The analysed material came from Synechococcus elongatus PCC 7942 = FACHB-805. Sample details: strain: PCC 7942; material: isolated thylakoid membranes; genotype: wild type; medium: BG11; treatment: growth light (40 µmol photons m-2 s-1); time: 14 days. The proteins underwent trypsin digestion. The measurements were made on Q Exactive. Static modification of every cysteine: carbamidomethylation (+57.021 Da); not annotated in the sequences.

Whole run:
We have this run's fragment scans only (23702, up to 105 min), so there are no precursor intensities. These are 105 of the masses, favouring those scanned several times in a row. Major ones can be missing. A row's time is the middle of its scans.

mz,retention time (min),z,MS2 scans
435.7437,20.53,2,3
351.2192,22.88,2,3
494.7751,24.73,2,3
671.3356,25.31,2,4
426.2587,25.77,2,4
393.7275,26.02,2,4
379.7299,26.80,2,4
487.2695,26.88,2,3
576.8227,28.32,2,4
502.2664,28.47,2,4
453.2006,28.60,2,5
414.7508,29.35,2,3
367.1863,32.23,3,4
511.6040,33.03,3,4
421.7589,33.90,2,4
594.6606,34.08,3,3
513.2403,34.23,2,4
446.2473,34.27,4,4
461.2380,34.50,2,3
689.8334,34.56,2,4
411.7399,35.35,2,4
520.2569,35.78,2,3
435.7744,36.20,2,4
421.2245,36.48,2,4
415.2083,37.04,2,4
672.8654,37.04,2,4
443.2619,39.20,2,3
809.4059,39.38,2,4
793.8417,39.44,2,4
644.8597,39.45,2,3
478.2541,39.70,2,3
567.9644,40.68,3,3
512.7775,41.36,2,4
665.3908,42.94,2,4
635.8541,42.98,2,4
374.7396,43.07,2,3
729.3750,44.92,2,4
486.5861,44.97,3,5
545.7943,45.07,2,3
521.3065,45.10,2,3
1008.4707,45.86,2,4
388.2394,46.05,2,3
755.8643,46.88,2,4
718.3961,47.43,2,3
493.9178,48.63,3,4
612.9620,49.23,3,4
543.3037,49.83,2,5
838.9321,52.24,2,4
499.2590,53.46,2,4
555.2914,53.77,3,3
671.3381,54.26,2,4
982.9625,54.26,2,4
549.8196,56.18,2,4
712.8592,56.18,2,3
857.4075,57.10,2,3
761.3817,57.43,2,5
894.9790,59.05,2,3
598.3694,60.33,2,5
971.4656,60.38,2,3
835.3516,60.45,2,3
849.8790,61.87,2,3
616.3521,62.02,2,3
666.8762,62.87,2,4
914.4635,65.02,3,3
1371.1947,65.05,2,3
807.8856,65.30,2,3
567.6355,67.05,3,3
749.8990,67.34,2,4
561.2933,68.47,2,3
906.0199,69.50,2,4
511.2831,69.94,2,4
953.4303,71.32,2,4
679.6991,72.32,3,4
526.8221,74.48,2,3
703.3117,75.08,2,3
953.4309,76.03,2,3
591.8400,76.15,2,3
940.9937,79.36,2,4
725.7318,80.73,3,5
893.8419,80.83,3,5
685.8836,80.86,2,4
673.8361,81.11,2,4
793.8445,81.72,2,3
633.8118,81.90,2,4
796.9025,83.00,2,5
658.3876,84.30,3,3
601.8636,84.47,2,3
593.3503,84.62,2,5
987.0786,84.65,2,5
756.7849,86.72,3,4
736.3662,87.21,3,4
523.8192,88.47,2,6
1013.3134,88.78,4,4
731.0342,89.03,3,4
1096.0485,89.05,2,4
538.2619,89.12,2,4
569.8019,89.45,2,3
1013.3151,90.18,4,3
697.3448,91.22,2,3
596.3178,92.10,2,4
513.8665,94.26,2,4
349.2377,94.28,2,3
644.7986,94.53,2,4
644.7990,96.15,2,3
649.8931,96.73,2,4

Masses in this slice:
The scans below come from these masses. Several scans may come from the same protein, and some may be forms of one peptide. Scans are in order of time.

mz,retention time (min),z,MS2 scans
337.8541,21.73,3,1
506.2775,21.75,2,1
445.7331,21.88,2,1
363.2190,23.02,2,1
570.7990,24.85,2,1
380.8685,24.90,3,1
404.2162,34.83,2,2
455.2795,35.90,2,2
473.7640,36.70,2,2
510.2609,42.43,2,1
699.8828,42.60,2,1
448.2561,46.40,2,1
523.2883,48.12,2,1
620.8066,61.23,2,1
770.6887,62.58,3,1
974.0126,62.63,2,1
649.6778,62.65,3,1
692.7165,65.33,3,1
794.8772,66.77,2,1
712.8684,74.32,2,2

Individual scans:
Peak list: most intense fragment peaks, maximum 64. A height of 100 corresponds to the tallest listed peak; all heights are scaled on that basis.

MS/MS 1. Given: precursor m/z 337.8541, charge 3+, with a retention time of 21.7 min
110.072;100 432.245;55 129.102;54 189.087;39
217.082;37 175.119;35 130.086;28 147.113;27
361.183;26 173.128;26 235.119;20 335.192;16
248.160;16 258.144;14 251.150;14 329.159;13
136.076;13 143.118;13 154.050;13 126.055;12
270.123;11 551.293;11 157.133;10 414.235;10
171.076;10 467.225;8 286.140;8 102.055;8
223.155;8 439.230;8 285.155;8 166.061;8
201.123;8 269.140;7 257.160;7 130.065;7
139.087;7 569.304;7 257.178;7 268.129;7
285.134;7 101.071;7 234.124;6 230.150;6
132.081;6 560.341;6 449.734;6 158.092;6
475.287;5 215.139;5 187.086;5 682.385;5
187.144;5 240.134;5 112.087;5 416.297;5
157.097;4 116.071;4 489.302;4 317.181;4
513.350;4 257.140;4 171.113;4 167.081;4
Peak labels:
imm. E 102.055
imm. H 110.072
y2-NH3 2+ 116.071
y1-H2O 129.102
y1-NH3 130.086
y1 147.113
a2 173.128
b2 201.123
y2-H2O 230.150
y2 248.160
int(PST-H2O) 268.129
y5 2+ 285.155
int(PST) 286.140
y3-H2O 317.181
y3 335.192
y4-H2O 414.235
y4 432.245
y8 2+ 449.734
int(SELH) 467.225
y5-H2O 551.293
y5 569.304
y6 682.385
Call: ISELHPSTK
Estimated probability: 99%

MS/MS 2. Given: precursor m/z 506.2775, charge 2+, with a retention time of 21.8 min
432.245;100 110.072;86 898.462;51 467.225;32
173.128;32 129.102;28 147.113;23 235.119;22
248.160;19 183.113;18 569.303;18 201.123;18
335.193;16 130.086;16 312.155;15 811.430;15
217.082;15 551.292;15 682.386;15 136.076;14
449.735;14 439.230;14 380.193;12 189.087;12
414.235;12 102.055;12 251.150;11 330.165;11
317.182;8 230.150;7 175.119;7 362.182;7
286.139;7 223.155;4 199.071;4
Same neutral mass as scan 1, in a different charge state and at about the same time. Shared peaks include scan 1's b2, y1, y2, y3, y4, y5, y6 and y8 2+.
Peak labels:
imm. E 102.055
imm. H 110.072
y1-H2O 129.102
y1-NH3 130.086
y1 147.113
a2 173.128
b2-H2O 183.113
int(ST) 189.087
int(SE-H2O) 199.071
b2 201.123
int(SE) 217.082
int(LH-CO) 223.155
y2-H2O 230.150
int(HP) 235.119
y2 248.160
int(LH) 251.150
int(PST) 286.139
b3-H2O 312.155
y3-H2O 317.182
b3 330.165
y3 335.193
int(ELH-H2O) 362.182
int(ELH) 380.193
y4-H2O 414.235
y4 432.245
y8 2+ 449.735
int(SELH) 467.225
y5-H2O 551.292
y5 569.303
y6 682.386
y7 811.430
y8 898.462
Call: ISELHPSTK
Estimated probability: 99%

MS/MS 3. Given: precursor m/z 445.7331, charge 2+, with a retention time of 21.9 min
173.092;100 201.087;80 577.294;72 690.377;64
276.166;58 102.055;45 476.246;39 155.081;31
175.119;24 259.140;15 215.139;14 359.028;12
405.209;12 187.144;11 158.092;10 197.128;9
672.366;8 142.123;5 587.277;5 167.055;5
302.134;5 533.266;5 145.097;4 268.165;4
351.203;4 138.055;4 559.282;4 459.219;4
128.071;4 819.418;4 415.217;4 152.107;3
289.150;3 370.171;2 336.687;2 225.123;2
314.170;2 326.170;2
Peak labels:
imm. E 102.055
y1-NH3 158.092
a2 173.092
y1 175.119
int(LT-CO) 187.144
int(LT-H2O) 197.128
b2 201.087
int(LT) 215.139
y2-NH3 259.140
y2 276.166
y5 2+ 289.150
int(TAE) 302.134
b3 314.170
y6-H2O 2+ 336.687
y3 405.209
b4 415.217
y4-NH3 459.219
y4 476.246
y5-H2O 559.282
y5 577.294
y6-H2O 672.366
y6 690.377
y7 819.418
Call: AELTAETR
Estimated probability: 99%

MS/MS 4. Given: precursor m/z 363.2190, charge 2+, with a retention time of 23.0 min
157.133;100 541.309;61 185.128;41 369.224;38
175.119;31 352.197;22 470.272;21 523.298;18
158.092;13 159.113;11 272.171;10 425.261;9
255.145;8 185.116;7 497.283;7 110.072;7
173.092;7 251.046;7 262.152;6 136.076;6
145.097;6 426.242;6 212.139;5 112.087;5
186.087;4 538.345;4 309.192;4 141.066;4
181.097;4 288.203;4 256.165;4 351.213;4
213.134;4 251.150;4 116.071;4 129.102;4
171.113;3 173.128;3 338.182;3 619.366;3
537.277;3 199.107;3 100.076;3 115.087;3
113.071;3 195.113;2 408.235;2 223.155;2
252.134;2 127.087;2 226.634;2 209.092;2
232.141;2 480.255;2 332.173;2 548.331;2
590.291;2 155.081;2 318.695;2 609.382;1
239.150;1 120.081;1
Peak labels:
imm. R-NH3 112.087
int(AT-CO) 145.097
int(AT-H2O) 155.081
a2 157.133
y1-NH3 158.092
int(TP-CO) 171.113
int(AT) 173.092
y1 175.119
int(TP-H2O) 181.097
b2 185.128
int(PP) 195.113
int(TP) 199.107
y4-H2O 2+ 226.634
y2-NH3 255.145
b3 256.165
y5-H2O 2+ 262.152
y2 272.171
y6-H2O 2+ 318.695
y3-H2O 351.213
y3-NH3 352.197
y3 369.224
y4 470.272
y5-H2O 523.298
y5 541.309
Call: ALATPPR
Estimated probability: 98%

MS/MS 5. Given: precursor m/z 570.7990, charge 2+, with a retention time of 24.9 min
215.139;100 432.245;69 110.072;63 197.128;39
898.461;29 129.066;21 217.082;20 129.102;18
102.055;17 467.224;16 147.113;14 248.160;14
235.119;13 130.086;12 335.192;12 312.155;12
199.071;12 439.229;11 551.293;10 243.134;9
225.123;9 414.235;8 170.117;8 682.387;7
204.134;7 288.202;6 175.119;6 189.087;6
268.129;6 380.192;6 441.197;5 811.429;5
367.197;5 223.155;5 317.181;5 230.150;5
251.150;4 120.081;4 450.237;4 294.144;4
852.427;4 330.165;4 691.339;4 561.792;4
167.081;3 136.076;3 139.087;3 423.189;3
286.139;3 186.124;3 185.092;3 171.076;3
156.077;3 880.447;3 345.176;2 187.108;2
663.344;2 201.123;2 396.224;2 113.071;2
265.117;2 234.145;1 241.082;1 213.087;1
Compared with scan 1, this peptide measures about 129.04 Da heavier. Recurring here: that scan's y1, y2, y3, y4 and y6. Moved by the same mass: that scan's b2 to 330.165 (b3 here).
Peak labels:
a1 102.055
imm. H 110.072
y1-H2O 129.102
y1-NH3 130.086
y1 147.113
int(PS-H2O) 167.081
int(ST-H2O) 171.076
int(PS) 185.092
int(ST) 189.087
int(SE-H2O) 199.071
int(IS) 201.123
a2 215.139
int(SE) 217.082
int(LH-CO) 223.155
b2-H2O 225.123
y2-H2O 230.150
int(HP) 235.119
b2 243.134
y2 248.160
int(LH) 251.150
int(PST-H2O) 268.129
int(PST) 286.139
b3-H2O 312.155
y3-H2O 317.181
b3 330.165
y3 335.192
int(ELH) 380.192
y4-H2O 414.235
y4 432.245
b4-H2O 441.197
int(SELH) 467.224
y5-H2O 551.293
prec-H2O 2+ 561.792
y6 682.387
b6-H2O 691.339
y7 811.429
y8-H2O 880.447
y8 898.461
Call: EISELHPSTK
Estimated probability: 99%

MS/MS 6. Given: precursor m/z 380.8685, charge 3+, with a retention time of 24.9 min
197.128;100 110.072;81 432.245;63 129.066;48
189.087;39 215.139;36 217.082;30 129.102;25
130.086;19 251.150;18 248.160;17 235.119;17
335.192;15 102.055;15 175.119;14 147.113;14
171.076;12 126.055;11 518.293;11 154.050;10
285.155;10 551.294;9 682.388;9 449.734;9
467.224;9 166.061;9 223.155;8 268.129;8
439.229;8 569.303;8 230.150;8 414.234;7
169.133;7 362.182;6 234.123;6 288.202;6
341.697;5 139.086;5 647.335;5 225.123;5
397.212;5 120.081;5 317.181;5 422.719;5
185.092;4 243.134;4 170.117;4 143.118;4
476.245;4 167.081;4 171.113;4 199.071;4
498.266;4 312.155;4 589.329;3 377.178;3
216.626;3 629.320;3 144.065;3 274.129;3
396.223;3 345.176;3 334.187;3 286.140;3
Same neutral mass as scan 5, at another charge and at about the same time. Recurring here: that scan's b2, y1, y2, y3, y4 and y6.
Peak labels:
a1 102.055
imm. H 110.072
y1-H2O 129.102
y1-NH3 130.086
y1 147.113
int(PS-H2O) 167.081
int(ST-H2O) 171.076
int(PS) 185.092
int(ST) 189.087
int(SE-H2O) 199.071
a2 215.139
y4 2+ 216.626
int(SE) 217.082
int(LH-CO) 223.155
b2-H2O 225.123
y2-H2O 230.150
int(HP) 235.119
b2 243.134
y2 248.160
int(LH) 251.150
int(PST-H2O) 268.129
y5 2+ 285.155
int(PST) 286.140
b3-H2O 312.155
y3-H2O 317.181
y3 335.192
y6 2+ 341.697
y7-H2O 2+ 397.212
y4-H2O 414.234
y4 432.245
y8 2+ 449.734
int(SELH) 467.224
y5-H2O 551.294
y5 569.303
y6 682.388
Call: EISELHPSTK
Estimated probability: 99%

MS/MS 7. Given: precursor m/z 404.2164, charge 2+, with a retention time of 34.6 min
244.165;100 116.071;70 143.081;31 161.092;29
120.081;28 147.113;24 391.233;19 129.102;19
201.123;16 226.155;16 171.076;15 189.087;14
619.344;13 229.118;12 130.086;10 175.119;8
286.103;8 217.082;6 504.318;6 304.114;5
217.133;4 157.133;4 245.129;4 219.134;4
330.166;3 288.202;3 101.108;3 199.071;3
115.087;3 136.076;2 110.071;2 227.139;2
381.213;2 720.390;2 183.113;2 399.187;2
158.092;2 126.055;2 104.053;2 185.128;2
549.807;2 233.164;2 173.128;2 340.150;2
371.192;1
Peak labels:
imm. K 101.108
imm. F 120.081
y1-H2O 129.102
y1-NH3 130.086
y1 147.113
a2 161.092
b2-H2O 171.076
b2 189.087
int(TD-H2O) 199.071
int(DI-CO) 201.123
int(TD) 217.082
int(FP-CO) 217.133
y2-H2O 226.155
y2-NH3 227.139
int(DI) 229.118
y2 244.165
int(FP) 245.129
b3-H2O 286.103
b3 304.114
int(TDI) 330.166
y3 391.233
b4-H2O 399.187
y4 504.318
y5 619.344
y6 720.390
Call: STDIFPK
Estimated probability: 99%

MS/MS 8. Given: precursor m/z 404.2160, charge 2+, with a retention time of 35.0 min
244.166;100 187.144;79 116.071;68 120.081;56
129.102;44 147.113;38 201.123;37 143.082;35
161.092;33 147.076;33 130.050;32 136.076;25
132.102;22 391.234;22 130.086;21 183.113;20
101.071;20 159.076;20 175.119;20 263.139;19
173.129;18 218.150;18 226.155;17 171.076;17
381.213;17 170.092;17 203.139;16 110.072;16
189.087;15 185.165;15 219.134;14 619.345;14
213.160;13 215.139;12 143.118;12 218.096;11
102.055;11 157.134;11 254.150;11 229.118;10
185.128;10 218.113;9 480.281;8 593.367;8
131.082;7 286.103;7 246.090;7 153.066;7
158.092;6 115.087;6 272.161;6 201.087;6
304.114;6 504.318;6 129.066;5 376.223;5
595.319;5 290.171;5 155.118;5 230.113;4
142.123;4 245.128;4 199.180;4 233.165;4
Same precursor as scan 7 and at about the same time. Shared peaks include scan 7's b2, b3, y1, y2, y3, y4 and y5.
Peak labels:
imm. F 120.081
y1-H2O 129.102
y1-NH3 130.086
y1 147.113
a2 161.092
b2-H2O 171.076
b2 189.087
y2-H2O 226.155
y2 244.166
b3-H2O 286.103
b3 304.114
y3 391.234
y4 504.318
y5 619.345
Call: STDIFPK
Estimated probability: 98%

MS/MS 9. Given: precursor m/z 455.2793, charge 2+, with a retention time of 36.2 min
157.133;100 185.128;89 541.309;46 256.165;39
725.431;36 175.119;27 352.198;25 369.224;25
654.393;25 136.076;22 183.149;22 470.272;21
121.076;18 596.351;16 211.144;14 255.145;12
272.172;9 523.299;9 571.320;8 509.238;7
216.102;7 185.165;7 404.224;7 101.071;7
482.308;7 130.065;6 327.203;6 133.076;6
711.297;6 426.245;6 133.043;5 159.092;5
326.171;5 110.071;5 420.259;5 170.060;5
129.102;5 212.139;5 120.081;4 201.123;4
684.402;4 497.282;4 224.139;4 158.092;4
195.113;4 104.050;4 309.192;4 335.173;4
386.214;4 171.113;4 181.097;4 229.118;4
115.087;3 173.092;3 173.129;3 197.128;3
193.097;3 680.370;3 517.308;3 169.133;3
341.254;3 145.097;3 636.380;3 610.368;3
Against scan 4, this peptide measures about 184.12 Da heavier. Shared peaks include scan 4's b2, b3, y1, y2, y3, y4 and y5.
Peak labels:
int(AT-CO) 145.097
a2 157.133
y1-NH3 158.092
int(AT) 173.092
y1 175.119
b2 185.128
int(PP) 195.113
y2-NH3 255.145
b3 256.165
y2 272.172
y3-NH3 352.198
y3 369.224
y4 470.272
y5-H2O 523.299
y5 541.309
y6-H2O 636.380
y6 654.393
y7 725.431
Call: ALALATPPR
Estimated probability: 99%

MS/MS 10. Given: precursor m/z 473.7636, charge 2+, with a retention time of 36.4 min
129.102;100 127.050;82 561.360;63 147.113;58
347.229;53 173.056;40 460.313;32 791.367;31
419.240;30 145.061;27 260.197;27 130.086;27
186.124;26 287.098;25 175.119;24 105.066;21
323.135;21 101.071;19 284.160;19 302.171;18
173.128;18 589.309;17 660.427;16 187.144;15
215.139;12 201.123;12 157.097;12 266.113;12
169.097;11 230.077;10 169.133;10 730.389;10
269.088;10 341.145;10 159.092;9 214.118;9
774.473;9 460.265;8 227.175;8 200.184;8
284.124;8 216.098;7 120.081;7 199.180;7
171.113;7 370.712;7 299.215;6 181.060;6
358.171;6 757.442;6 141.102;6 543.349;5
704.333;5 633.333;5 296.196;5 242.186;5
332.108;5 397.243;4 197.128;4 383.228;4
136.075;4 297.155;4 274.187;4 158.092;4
Peak labels:
y1-H2O 129.102
y1-NH3 130.086
a2 145.061
y1 147.113
b2 173.056
y2-H2O 242.186
y2 260.197
b3-H2O 269.088
int(TLS-H2O) 284.160
b3 287.098
int(TLS) 302.171
y3 347.229
y4 460.313
y5-H2O 543.349
y5 561.360
y6 660.427
y7-NH3 757.442
y7 774.473
Call: GDNVTLSLK
Estimated probability: 99%

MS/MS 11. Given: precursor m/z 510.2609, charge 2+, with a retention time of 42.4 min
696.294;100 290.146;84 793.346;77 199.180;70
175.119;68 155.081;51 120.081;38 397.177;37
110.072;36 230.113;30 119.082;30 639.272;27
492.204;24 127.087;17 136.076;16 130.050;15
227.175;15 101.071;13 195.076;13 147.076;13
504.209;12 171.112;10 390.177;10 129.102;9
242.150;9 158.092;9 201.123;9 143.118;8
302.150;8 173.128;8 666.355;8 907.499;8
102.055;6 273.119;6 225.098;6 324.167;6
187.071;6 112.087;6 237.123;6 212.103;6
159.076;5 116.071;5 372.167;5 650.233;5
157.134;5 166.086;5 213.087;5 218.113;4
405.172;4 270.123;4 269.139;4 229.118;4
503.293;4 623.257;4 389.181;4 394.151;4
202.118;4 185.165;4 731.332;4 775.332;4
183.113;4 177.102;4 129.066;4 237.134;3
Peak labels:
imm. R-NH3 112.087
imm. F 120.081
int(PG-CO) 127.087
int(PG) 155.081
y1-NH3 158.092
y1 175.119
a2 199.180
b2 227.175
y2-NH3 273.119
y2 290.146
int(PGF) 302.150
int(PGFS) 389.181
y7 2+ 397.177
y3 405.172
y4 492.204
int(PGFSD) 504.209
y5 639.272
y6 696.294
y7-H2O 775.332
y7 793.346
Call: ILPGFSDDR
Estimated probability: 99%

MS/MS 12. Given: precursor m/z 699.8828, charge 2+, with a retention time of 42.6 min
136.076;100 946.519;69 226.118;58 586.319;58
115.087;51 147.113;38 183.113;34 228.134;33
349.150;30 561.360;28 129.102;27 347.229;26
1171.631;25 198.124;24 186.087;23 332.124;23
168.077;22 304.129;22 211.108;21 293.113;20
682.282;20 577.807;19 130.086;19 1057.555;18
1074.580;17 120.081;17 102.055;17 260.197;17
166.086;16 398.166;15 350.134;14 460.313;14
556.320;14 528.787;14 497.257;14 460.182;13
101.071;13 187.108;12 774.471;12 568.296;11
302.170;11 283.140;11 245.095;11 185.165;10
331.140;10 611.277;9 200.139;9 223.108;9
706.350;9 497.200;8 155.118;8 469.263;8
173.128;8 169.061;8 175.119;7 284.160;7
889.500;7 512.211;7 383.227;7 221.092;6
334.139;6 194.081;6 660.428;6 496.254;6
Against scan 10, the neutral mass is about 452.24 Da heavier. The peaks in common include scan 10's y1, y2, y3, y4, y5, y6 and y7.
Peak labels:
imm. Q 101.071
y1-H2O 129.102
y1-NH3 130.086
y1 147.113
a2 200.139
b2-NH3 211.108
b2 228.134
y2 260.197
int(PQG) 283.140
int(TLS-H2O) 284.160
int(TLS) 302.170
y3 347.229
int(PQGD) 398.166
y4 460.313
int(PQGDN) 512.211
y10-H2O 2+ 528.787
y5 561.360
y11-NH3 2+ 577.807
y11 2+ 586.319
int(PQGDNV) 611.277
y6 660.428
y7 774.471
y8 889.500
y9 946.519
y10-NH3 1057.555
y10 1074.580
y11 1171.631
Call: LNPQGDNVTLSLK
Estimated probability: 99%

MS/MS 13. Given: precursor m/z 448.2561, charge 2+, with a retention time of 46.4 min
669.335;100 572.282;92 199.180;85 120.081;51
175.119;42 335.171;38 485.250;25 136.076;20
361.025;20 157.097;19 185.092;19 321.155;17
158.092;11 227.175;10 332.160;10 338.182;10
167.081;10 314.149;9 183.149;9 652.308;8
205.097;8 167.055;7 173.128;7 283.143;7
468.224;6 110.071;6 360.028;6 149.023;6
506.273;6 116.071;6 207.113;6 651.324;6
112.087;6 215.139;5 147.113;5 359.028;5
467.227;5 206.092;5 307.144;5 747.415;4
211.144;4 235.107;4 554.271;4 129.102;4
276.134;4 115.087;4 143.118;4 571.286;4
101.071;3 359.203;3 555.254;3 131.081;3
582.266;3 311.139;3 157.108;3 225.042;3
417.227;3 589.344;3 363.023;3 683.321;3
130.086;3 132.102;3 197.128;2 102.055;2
Peak labels:
imm. R-NH3 112.087
imm. F 120.081
imm. Y 136.076
int(PS-CO) 157.097
y1-H2O 157.108
y1-NH3 158.092
int(PS-H2O) 167.081
y1 175.119
int(LP-CO) 183.149
int(PS) 185.092
a2 199.180
int(SF-CO) 207.113
int(LP) 211.144
b2 227.175
int(SF) 235.107
int(FY-CO) 283.143
int(FY) 311.139
int(PSF-H2O) 314.149
y2-NH3 321.155
int(PSF) 332.160
y5 2+ 335.171
y2 338.182
y3-NH3 468.224
y3 485.250
y4-H2O 554.271
y4-NH3 555.254
y4 572.282
y5-H2O 651.324
y5-NH3 652.308
y5 669.335
Call: LLPSFYR
Estimated probability: 99%

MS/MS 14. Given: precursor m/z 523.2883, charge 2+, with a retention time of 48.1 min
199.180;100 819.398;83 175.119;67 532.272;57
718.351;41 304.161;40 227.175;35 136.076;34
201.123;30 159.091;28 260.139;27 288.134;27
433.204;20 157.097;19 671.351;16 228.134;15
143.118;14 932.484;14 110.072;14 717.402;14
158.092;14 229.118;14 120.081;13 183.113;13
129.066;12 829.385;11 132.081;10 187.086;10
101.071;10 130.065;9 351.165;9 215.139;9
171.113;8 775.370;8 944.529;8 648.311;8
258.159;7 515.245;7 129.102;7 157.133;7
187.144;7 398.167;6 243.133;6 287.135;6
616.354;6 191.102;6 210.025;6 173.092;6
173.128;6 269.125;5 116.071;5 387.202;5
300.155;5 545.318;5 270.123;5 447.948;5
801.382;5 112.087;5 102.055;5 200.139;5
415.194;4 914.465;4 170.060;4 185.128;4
Peak labels:
imm. E 102.055
imm. R-NH3 112.087
y1-NH3 158.092
imm. W 159.091
y1 175.119
int(LT-CO) 187.144
a2 199.180
int(VE-CO) 201.123
int(LT) 215.139
b2 227.175
int(VE) 229.118
int(TW-CO) 260.139
int(TW-H2O) 270.123
y2-NH3 287.135
int(TW) 288.134
y2 304.161
y5-NH3 2+ 351.165
int(TWV) 387.202
y3-H2O 415.194
y3 433.204
y4-NH3 515.245
y4 532.272
y5 718.351
y6-H2O 801.382
y6 819.398
y7-H2O 914.465
y7 932.484
Call: LLTWVEER
Estimated probability: 99%

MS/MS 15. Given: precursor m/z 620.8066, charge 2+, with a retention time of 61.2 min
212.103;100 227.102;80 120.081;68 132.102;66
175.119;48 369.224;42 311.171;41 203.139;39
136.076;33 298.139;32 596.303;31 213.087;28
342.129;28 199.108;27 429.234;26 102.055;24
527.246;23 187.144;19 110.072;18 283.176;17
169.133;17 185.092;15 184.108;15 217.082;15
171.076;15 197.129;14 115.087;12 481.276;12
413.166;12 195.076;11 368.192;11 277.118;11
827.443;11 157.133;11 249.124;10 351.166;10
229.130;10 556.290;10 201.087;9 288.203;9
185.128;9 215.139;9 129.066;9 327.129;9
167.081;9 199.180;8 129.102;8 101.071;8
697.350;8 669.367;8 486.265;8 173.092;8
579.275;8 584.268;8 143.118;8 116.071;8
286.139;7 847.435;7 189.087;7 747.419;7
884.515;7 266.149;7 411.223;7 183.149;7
Peak labels:
imm. E 102.055
y1 132.102
y2-H2O 185.128
a2 189.087
y2 203.139
b2 217.082
a3 286.139
y4-H2O 411.223
y4 429.234
b5 527.246
b6 584.268
b7 697.350
Call: TDPNVGLDPEAL
Estimated probability: 99%

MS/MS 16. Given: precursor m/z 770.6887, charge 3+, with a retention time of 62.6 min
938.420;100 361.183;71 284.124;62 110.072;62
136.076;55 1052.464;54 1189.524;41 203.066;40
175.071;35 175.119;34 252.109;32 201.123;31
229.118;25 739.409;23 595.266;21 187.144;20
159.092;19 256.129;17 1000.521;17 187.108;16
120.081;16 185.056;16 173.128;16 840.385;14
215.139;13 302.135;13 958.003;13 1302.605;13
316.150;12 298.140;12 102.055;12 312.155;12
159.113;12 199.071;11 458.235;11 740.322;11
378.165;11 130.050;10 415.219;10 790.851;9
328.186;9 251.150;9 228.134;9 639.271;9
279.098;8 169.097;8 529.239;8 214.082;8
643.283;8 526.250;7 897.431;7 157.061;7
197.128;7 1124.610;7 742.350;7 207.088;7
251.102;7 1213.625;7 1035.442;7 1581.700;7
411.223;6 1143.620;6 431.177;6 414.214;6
Peak labels:
imm. E 102.055
imm. H 110.072
imm. Y 136.076
int(SV-CO) 159.113
int(SV-H2O) 169.097
int(SL-CO) 173.128
a2 175.071
y1 175.119
b2-H2O 185.056
int(SV) 187.108
int(SL) 201.123
b2 203.066
int(VE) 229.118
int(DY-CO) 251.102
int(LH) 251.150
int(HN) 252.109
int(DY) 279.098
b3-H2O 284.124
int(SVE-H2O) 298.140
b3 302.135
int(SVE) 316.150
int(LVD) 328.186
y3 361.183
int(VDY) 378.165
int(YLH) 414.214
int(SLVD) 415.219
b4 431.177
int(DYLH) 529.239
y10 2+ 595.266
y5 639.271
y6 740.322
y13 2+ 790.851
y14 2+ 840.385
y8 938.420
y9-NH3 1035.442
y9 1052.464
y10 1189.524
y11 1302.605
Call: DSVESLVDYLHNPTTYDGER
Estimated probability: 99%

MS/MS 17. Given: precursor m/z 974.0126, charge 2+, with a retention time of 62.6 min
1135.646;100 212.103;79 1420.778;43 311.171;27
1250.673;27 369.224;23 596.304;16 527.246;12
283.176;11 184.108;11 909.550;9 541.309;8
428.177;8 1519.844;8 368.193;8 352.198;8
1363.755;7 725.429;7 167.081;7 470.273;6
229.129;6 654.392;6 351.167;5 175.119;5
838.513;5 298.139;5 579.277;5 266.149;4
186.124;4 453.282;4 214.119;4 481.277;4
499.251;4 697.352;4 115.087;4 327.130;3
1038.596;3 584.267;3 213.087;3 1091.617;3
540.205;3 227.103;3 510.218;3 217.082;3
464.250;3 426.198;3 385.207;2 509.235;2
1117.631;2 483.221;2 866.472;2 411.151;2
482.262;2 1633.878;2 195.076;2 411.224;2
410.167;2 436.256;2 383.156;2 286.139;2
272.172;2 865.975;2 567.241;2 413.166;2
Compared with scan 15, the neutral mass is about 706.41 Da heavier. Recurring here: that scan's b2, b5, b6 and b7. Shifted by that mass: scan 15's y1 to 838.513 (y8 here), y2 to 909.550 (y9 here), y4 to 1135.646 (y11 here).
Peak labels:
y1 175.119
int(PN-CO) 184.108
int(NV-CO) 186.124
int(PN) 212.103
int(DP) 213.087
int(NV) 214.119
b2 217.082
int(PE) 227.103
y2 272.172
a3 286.139
int(PEA) 298.139
int(PNV) 311.171
int(DPN) 327.130
y3-NH3 352.198
int(PNVG) 368.193
y3 369.224
int(VGLD) 385.207
b4-H2O 410.167
b4-NH3 411.151
int(PEAL) 411.224
int(DPEA) 413.166
int(DPNV) 426.198
b4 428.177
y4 470.273
int(PNVGL) 481.277
int(PEALA) 482.262
a5 499.251
b5-H2O 509.235
b5-NH3 510.218
b5 527.246
y5 541.309
b6-NH3 567.241
b6 584.267
int(PNVGLD) 596.304
y6 654.392
b7 697.352
y7 725.429
y8 838.513
y17 2+ 865.975
y17 2+ iso1 866.472
y9 909.550
y10 1038.596
y11-H2O 1117.631
y11 1135.646
y12 1250.673
y13 1363.755
y14 1420.778
y15 1519.844
y16 1633.878
Call: TDPNVGLDPEALALATPPR
Estimated probability: 99%

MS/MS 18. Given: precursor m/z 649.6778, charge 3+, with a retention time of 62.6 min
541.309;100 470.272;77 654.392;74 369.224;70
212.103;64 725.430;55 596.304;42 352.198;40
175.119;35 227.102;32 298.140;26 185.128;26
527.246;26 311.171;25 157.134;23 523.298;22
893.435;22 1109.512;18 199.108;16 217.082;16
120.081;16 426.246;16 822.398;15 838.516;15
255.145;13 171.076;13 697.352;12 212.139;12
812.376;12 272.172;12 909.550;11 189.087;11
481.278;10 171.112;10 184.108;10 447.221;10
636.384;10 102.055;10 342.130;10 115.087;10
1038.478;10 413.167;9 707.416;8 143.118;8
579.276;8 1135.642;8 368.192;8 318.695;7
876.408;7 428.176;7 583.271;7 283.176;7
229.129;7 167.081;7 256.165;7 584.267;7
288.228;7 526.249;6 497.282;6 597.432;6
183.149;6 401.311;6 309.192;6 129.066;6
The same neutral mass as scan 17, at another charge and at about the same time. The peaks in common include that scan's y3, y4, y5, y6, y7, y8, y9 and y11.
Peak labels:
imm. E 102.055
int(GL-CO) 143.118
int(AL-CO) 157.134
int(GL) 171.112
y1 175.119
int(PN-CO) 184.108
int(AL) 185.128
a2 189.087
int(TP) 199.108
int(PN) 212.103
b2 217.082
int(PE) 227.102
y2-NH3 255.145
int(ALA) 256.165
y2 272.172
int(PEA) 298.140
int(PNV) 311.171
y6-H2O 2+ 318.695
int(DPE) 342.130
y3-NH3 352.198
int(PNVG) 368.192
y3 369.224
int(DPEA) 413.167
b4 428.176
y4 470.272
int(PNVGL) 481.278
y5-H2O 523.298
b5 527.246
y5 541.309
b6 584.267
int(PNVGLD) 596.304
y6-H2O 636.384
y6 654.392
b7 697.352
y7-H2O 707.416
y7 725.430
b8 812.376
y8 838.516
y9 909.550
b10 1038.478
b11 1109.512
y11 1135.642
Call: TDPNVGLDPEALALATPPR
Estimated probability: 99%

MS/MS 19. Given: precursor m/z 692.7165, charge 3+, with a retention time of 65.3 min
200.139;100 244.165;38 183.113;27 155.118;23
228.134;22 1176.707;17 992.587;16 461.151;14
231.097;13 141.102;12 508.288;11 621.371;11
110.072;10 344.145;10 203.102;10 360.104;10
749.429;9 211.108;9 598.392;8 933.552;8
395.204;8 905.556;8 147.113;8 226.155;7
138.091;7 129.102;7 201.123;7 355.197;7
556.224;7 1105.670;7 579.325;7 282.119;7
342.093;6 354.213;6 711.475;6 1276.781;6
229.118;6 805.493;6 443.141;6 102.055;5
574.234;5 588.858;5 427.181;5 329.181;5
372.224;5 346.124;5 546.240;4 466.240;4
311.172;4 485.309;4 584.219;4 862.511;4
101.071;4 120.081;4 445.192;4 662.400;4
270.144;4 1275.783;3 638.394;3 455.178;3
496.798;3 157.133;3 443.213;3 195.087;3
Peak labels:
imm. Q 101.071
imm. E 102.055
imm. H 110.072
y1-H2O 129.102
y1 147.113
int(IS-H2O) 183.113
int(GH) 195.087
a2 200.139
int(IS) 201.123
int(TE-CO) 203.102
b2-NH3 211.108
y2-H2O 226.155
b2 228.134
int(DL) 229.118
int(TE) 231.097
y2 244.165
int(SGH) 282.119
b3-H2O 311.172
b3 329.181
int(EDD-H2O) 342.093
int(DDL) 344.145
int(TED) 346.124
y3-H2O 354.213
y3-NH3 355.197
int(EDD) 360.104
y3 372.224
int(ISGH) 395.204
int(DDLV) 443.213
int(TEDD) 461.151
y4 485.309
y9 2+ 496.798
b5-NH3 556.224
y11 2+ 588.858
y5 598.392
y12 2+ 638.394
y6 711.475
y8 905.556
y9 992.587
y10 1105.670
y11 1176.707
y12 1275.783
Call: NLTEDDLVAISGHILLQPK
Estimated probability: 99%

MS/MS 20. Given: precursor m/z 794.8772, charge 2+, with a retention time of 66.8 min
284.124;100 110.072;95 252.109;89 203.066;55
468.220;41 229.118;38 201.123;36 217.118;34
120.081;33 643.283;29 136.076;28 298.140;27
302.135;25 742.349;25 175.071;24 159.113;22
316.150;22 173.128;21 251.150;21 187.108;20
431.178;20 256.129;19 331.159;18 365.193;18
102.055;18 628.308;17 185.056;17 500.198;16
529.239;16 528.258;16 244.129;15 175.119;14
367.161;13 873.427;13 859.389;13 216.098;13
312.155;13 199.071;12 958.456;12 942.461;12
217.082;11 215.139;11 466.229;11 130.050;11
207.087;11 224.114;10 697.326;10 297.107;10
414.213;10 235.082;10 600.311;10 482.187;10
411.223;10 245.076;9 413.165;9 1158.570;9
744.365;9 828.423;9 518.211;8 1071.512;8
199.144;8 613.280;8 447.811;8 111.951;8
Relative to scan 16, the neutral mass is about 721.30 Da lighter. The peaks in common include that scan's b2, b3 and b4. Shifted by that mass: that scan's y8 to 217.118 (y2 here), y9 to 331.159 (y3 here), y10 to 468.220 (y4 here).
Peak labels:
y1-H2O 102.055
imm. H 110.072
imm. Y 136.076
int(SV-CO) 159.113
int(SL-CO) 173.128
a2 175.071
b2-H2O 185.056
int(SV) 187.108
int(ES-H2O) 199.071
int(SL) 201.123
b2 203.066
int(ES) 217.082
y2 217.118
int(HN-CO) 224.114
int(VE) 229.118
int(LH) 251.150
int(HN) 252.109
b3-H2O 284.124
int(SVE-H2O) 298.140
b3 302.135
int(SVE) 316.150
y3 331.159
int(LHN) 365.193
b4-H2O 413.165
int(YLH) 414.213
b4 431.178
y4 468.220
b5-H2O 500.198
b5 518.211
int(YLHN) 528.258
int(DYLH) 529.239
b6-H2O 613.280
y6 744.365
y7 859.389
y8 958.456
y10 1158.570
Call: DSVESLVDYLHNPT
Estimated probability: 99%

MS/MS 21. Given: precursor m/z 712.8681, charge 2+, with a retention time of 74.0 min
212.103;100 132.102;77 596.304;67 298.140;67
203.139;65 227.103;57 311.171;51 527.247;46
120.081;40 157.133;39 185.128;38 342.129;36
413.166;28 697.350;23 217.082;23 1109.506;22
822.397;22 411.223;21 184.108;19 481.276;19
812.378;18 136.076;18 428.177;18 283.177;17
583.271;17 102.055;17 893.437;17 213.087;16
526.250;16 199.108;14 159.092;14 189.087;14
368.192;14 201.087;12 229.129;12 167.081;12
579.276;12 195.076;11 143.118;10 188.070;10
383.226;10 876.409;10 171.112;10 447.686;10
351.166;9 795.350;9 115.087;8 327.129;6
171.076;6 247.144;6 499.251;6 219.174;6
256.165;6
Compared with scan 15, this peptide measures about 184.12 Da heavier. The peaks in common include that scan's b2, b5, b7, y1 and y2.
Peak labels:
imm. E 102.055
y1 132.102
y2-H2O 185.128
a2 189.087
y2 203.139
b2 217.082
int(ALA) 256.165
int(PEA) 298.140
int(PNV) 311.171
int(DPN) 327.129
int(DPE) 342.129
int(PNVG) 368.192
int(PEAL) 411.223
int(DPEA) 413.166
b4 428.177
int(PNVGL) 481.276
a5 499.251
b5 527.247
int(PNVGLD) 596.304
b7 697.350
b8-NH3 795.350
b8 812.378
b11 1109.506
Call: TDPNVGLDPEALAL
Estimated probability: 99%

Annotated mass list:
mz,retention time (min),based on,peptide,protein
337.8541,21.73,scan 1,ISELHPSTK,psbV
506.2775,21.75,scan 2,ISELHPSTK,psbV
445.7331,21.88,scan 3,AELTAETR,psbV
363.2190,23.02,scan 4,ALATPPR,psbV
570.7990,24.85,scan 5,EISELHPSTK,psbV
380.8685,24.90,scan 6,EISELHPSTK,psbV
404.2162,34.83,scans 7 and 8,STDIFPK,psbV
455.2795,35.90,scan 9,ALALATPPR,psbV
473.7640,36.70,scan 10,GDNVTLSLK,psbV
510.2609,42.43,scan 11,ILPGFSDDR,Permease (Q31QW9)
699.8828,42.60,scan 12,LNPQGDNVTLSLK,psbV
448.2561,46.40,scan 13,LLPSFYR,Permease (Q31QW9)
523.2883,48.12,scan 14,LLTWVEER,Permease (Q31QW9)
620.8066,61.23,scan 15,TDPNVGLDPEAL,psbV
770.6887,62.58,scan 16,DSVESLVDYLHNPTTYDGER,psbV
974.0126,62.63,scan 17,TDPNVGLDPEALALATPPR,psbV
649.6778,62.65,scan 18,TDPNVGLDPEALALATPPR,psbV
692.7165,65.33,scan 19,NLTEDDLVAISGHILLQPK,psbV
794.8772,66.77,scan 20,DSVESLVDYLHNPT,psbV
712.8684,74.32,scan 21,TDPNVGLDPEALAL,psbV

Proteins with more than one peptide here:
- Scans 1, 2, 3, 4, 5, 6, 7, 8, 9, 10, 12, 15, 16, 17, 18, 19, 20 and 21: 14 peptides of Photosystem II extrinsic protein V (psbV, Q31LM9). These scans cover residues 31-38, 42-54, 78-133 and 136-154 of its 167 residues.
- Scans 11, 13 and 14: 3 peptides of Permease (Synpcc7942_0518, Q31QW9). These scans cover residues 98-105, 112-120 and 195-201 of its 387 residues.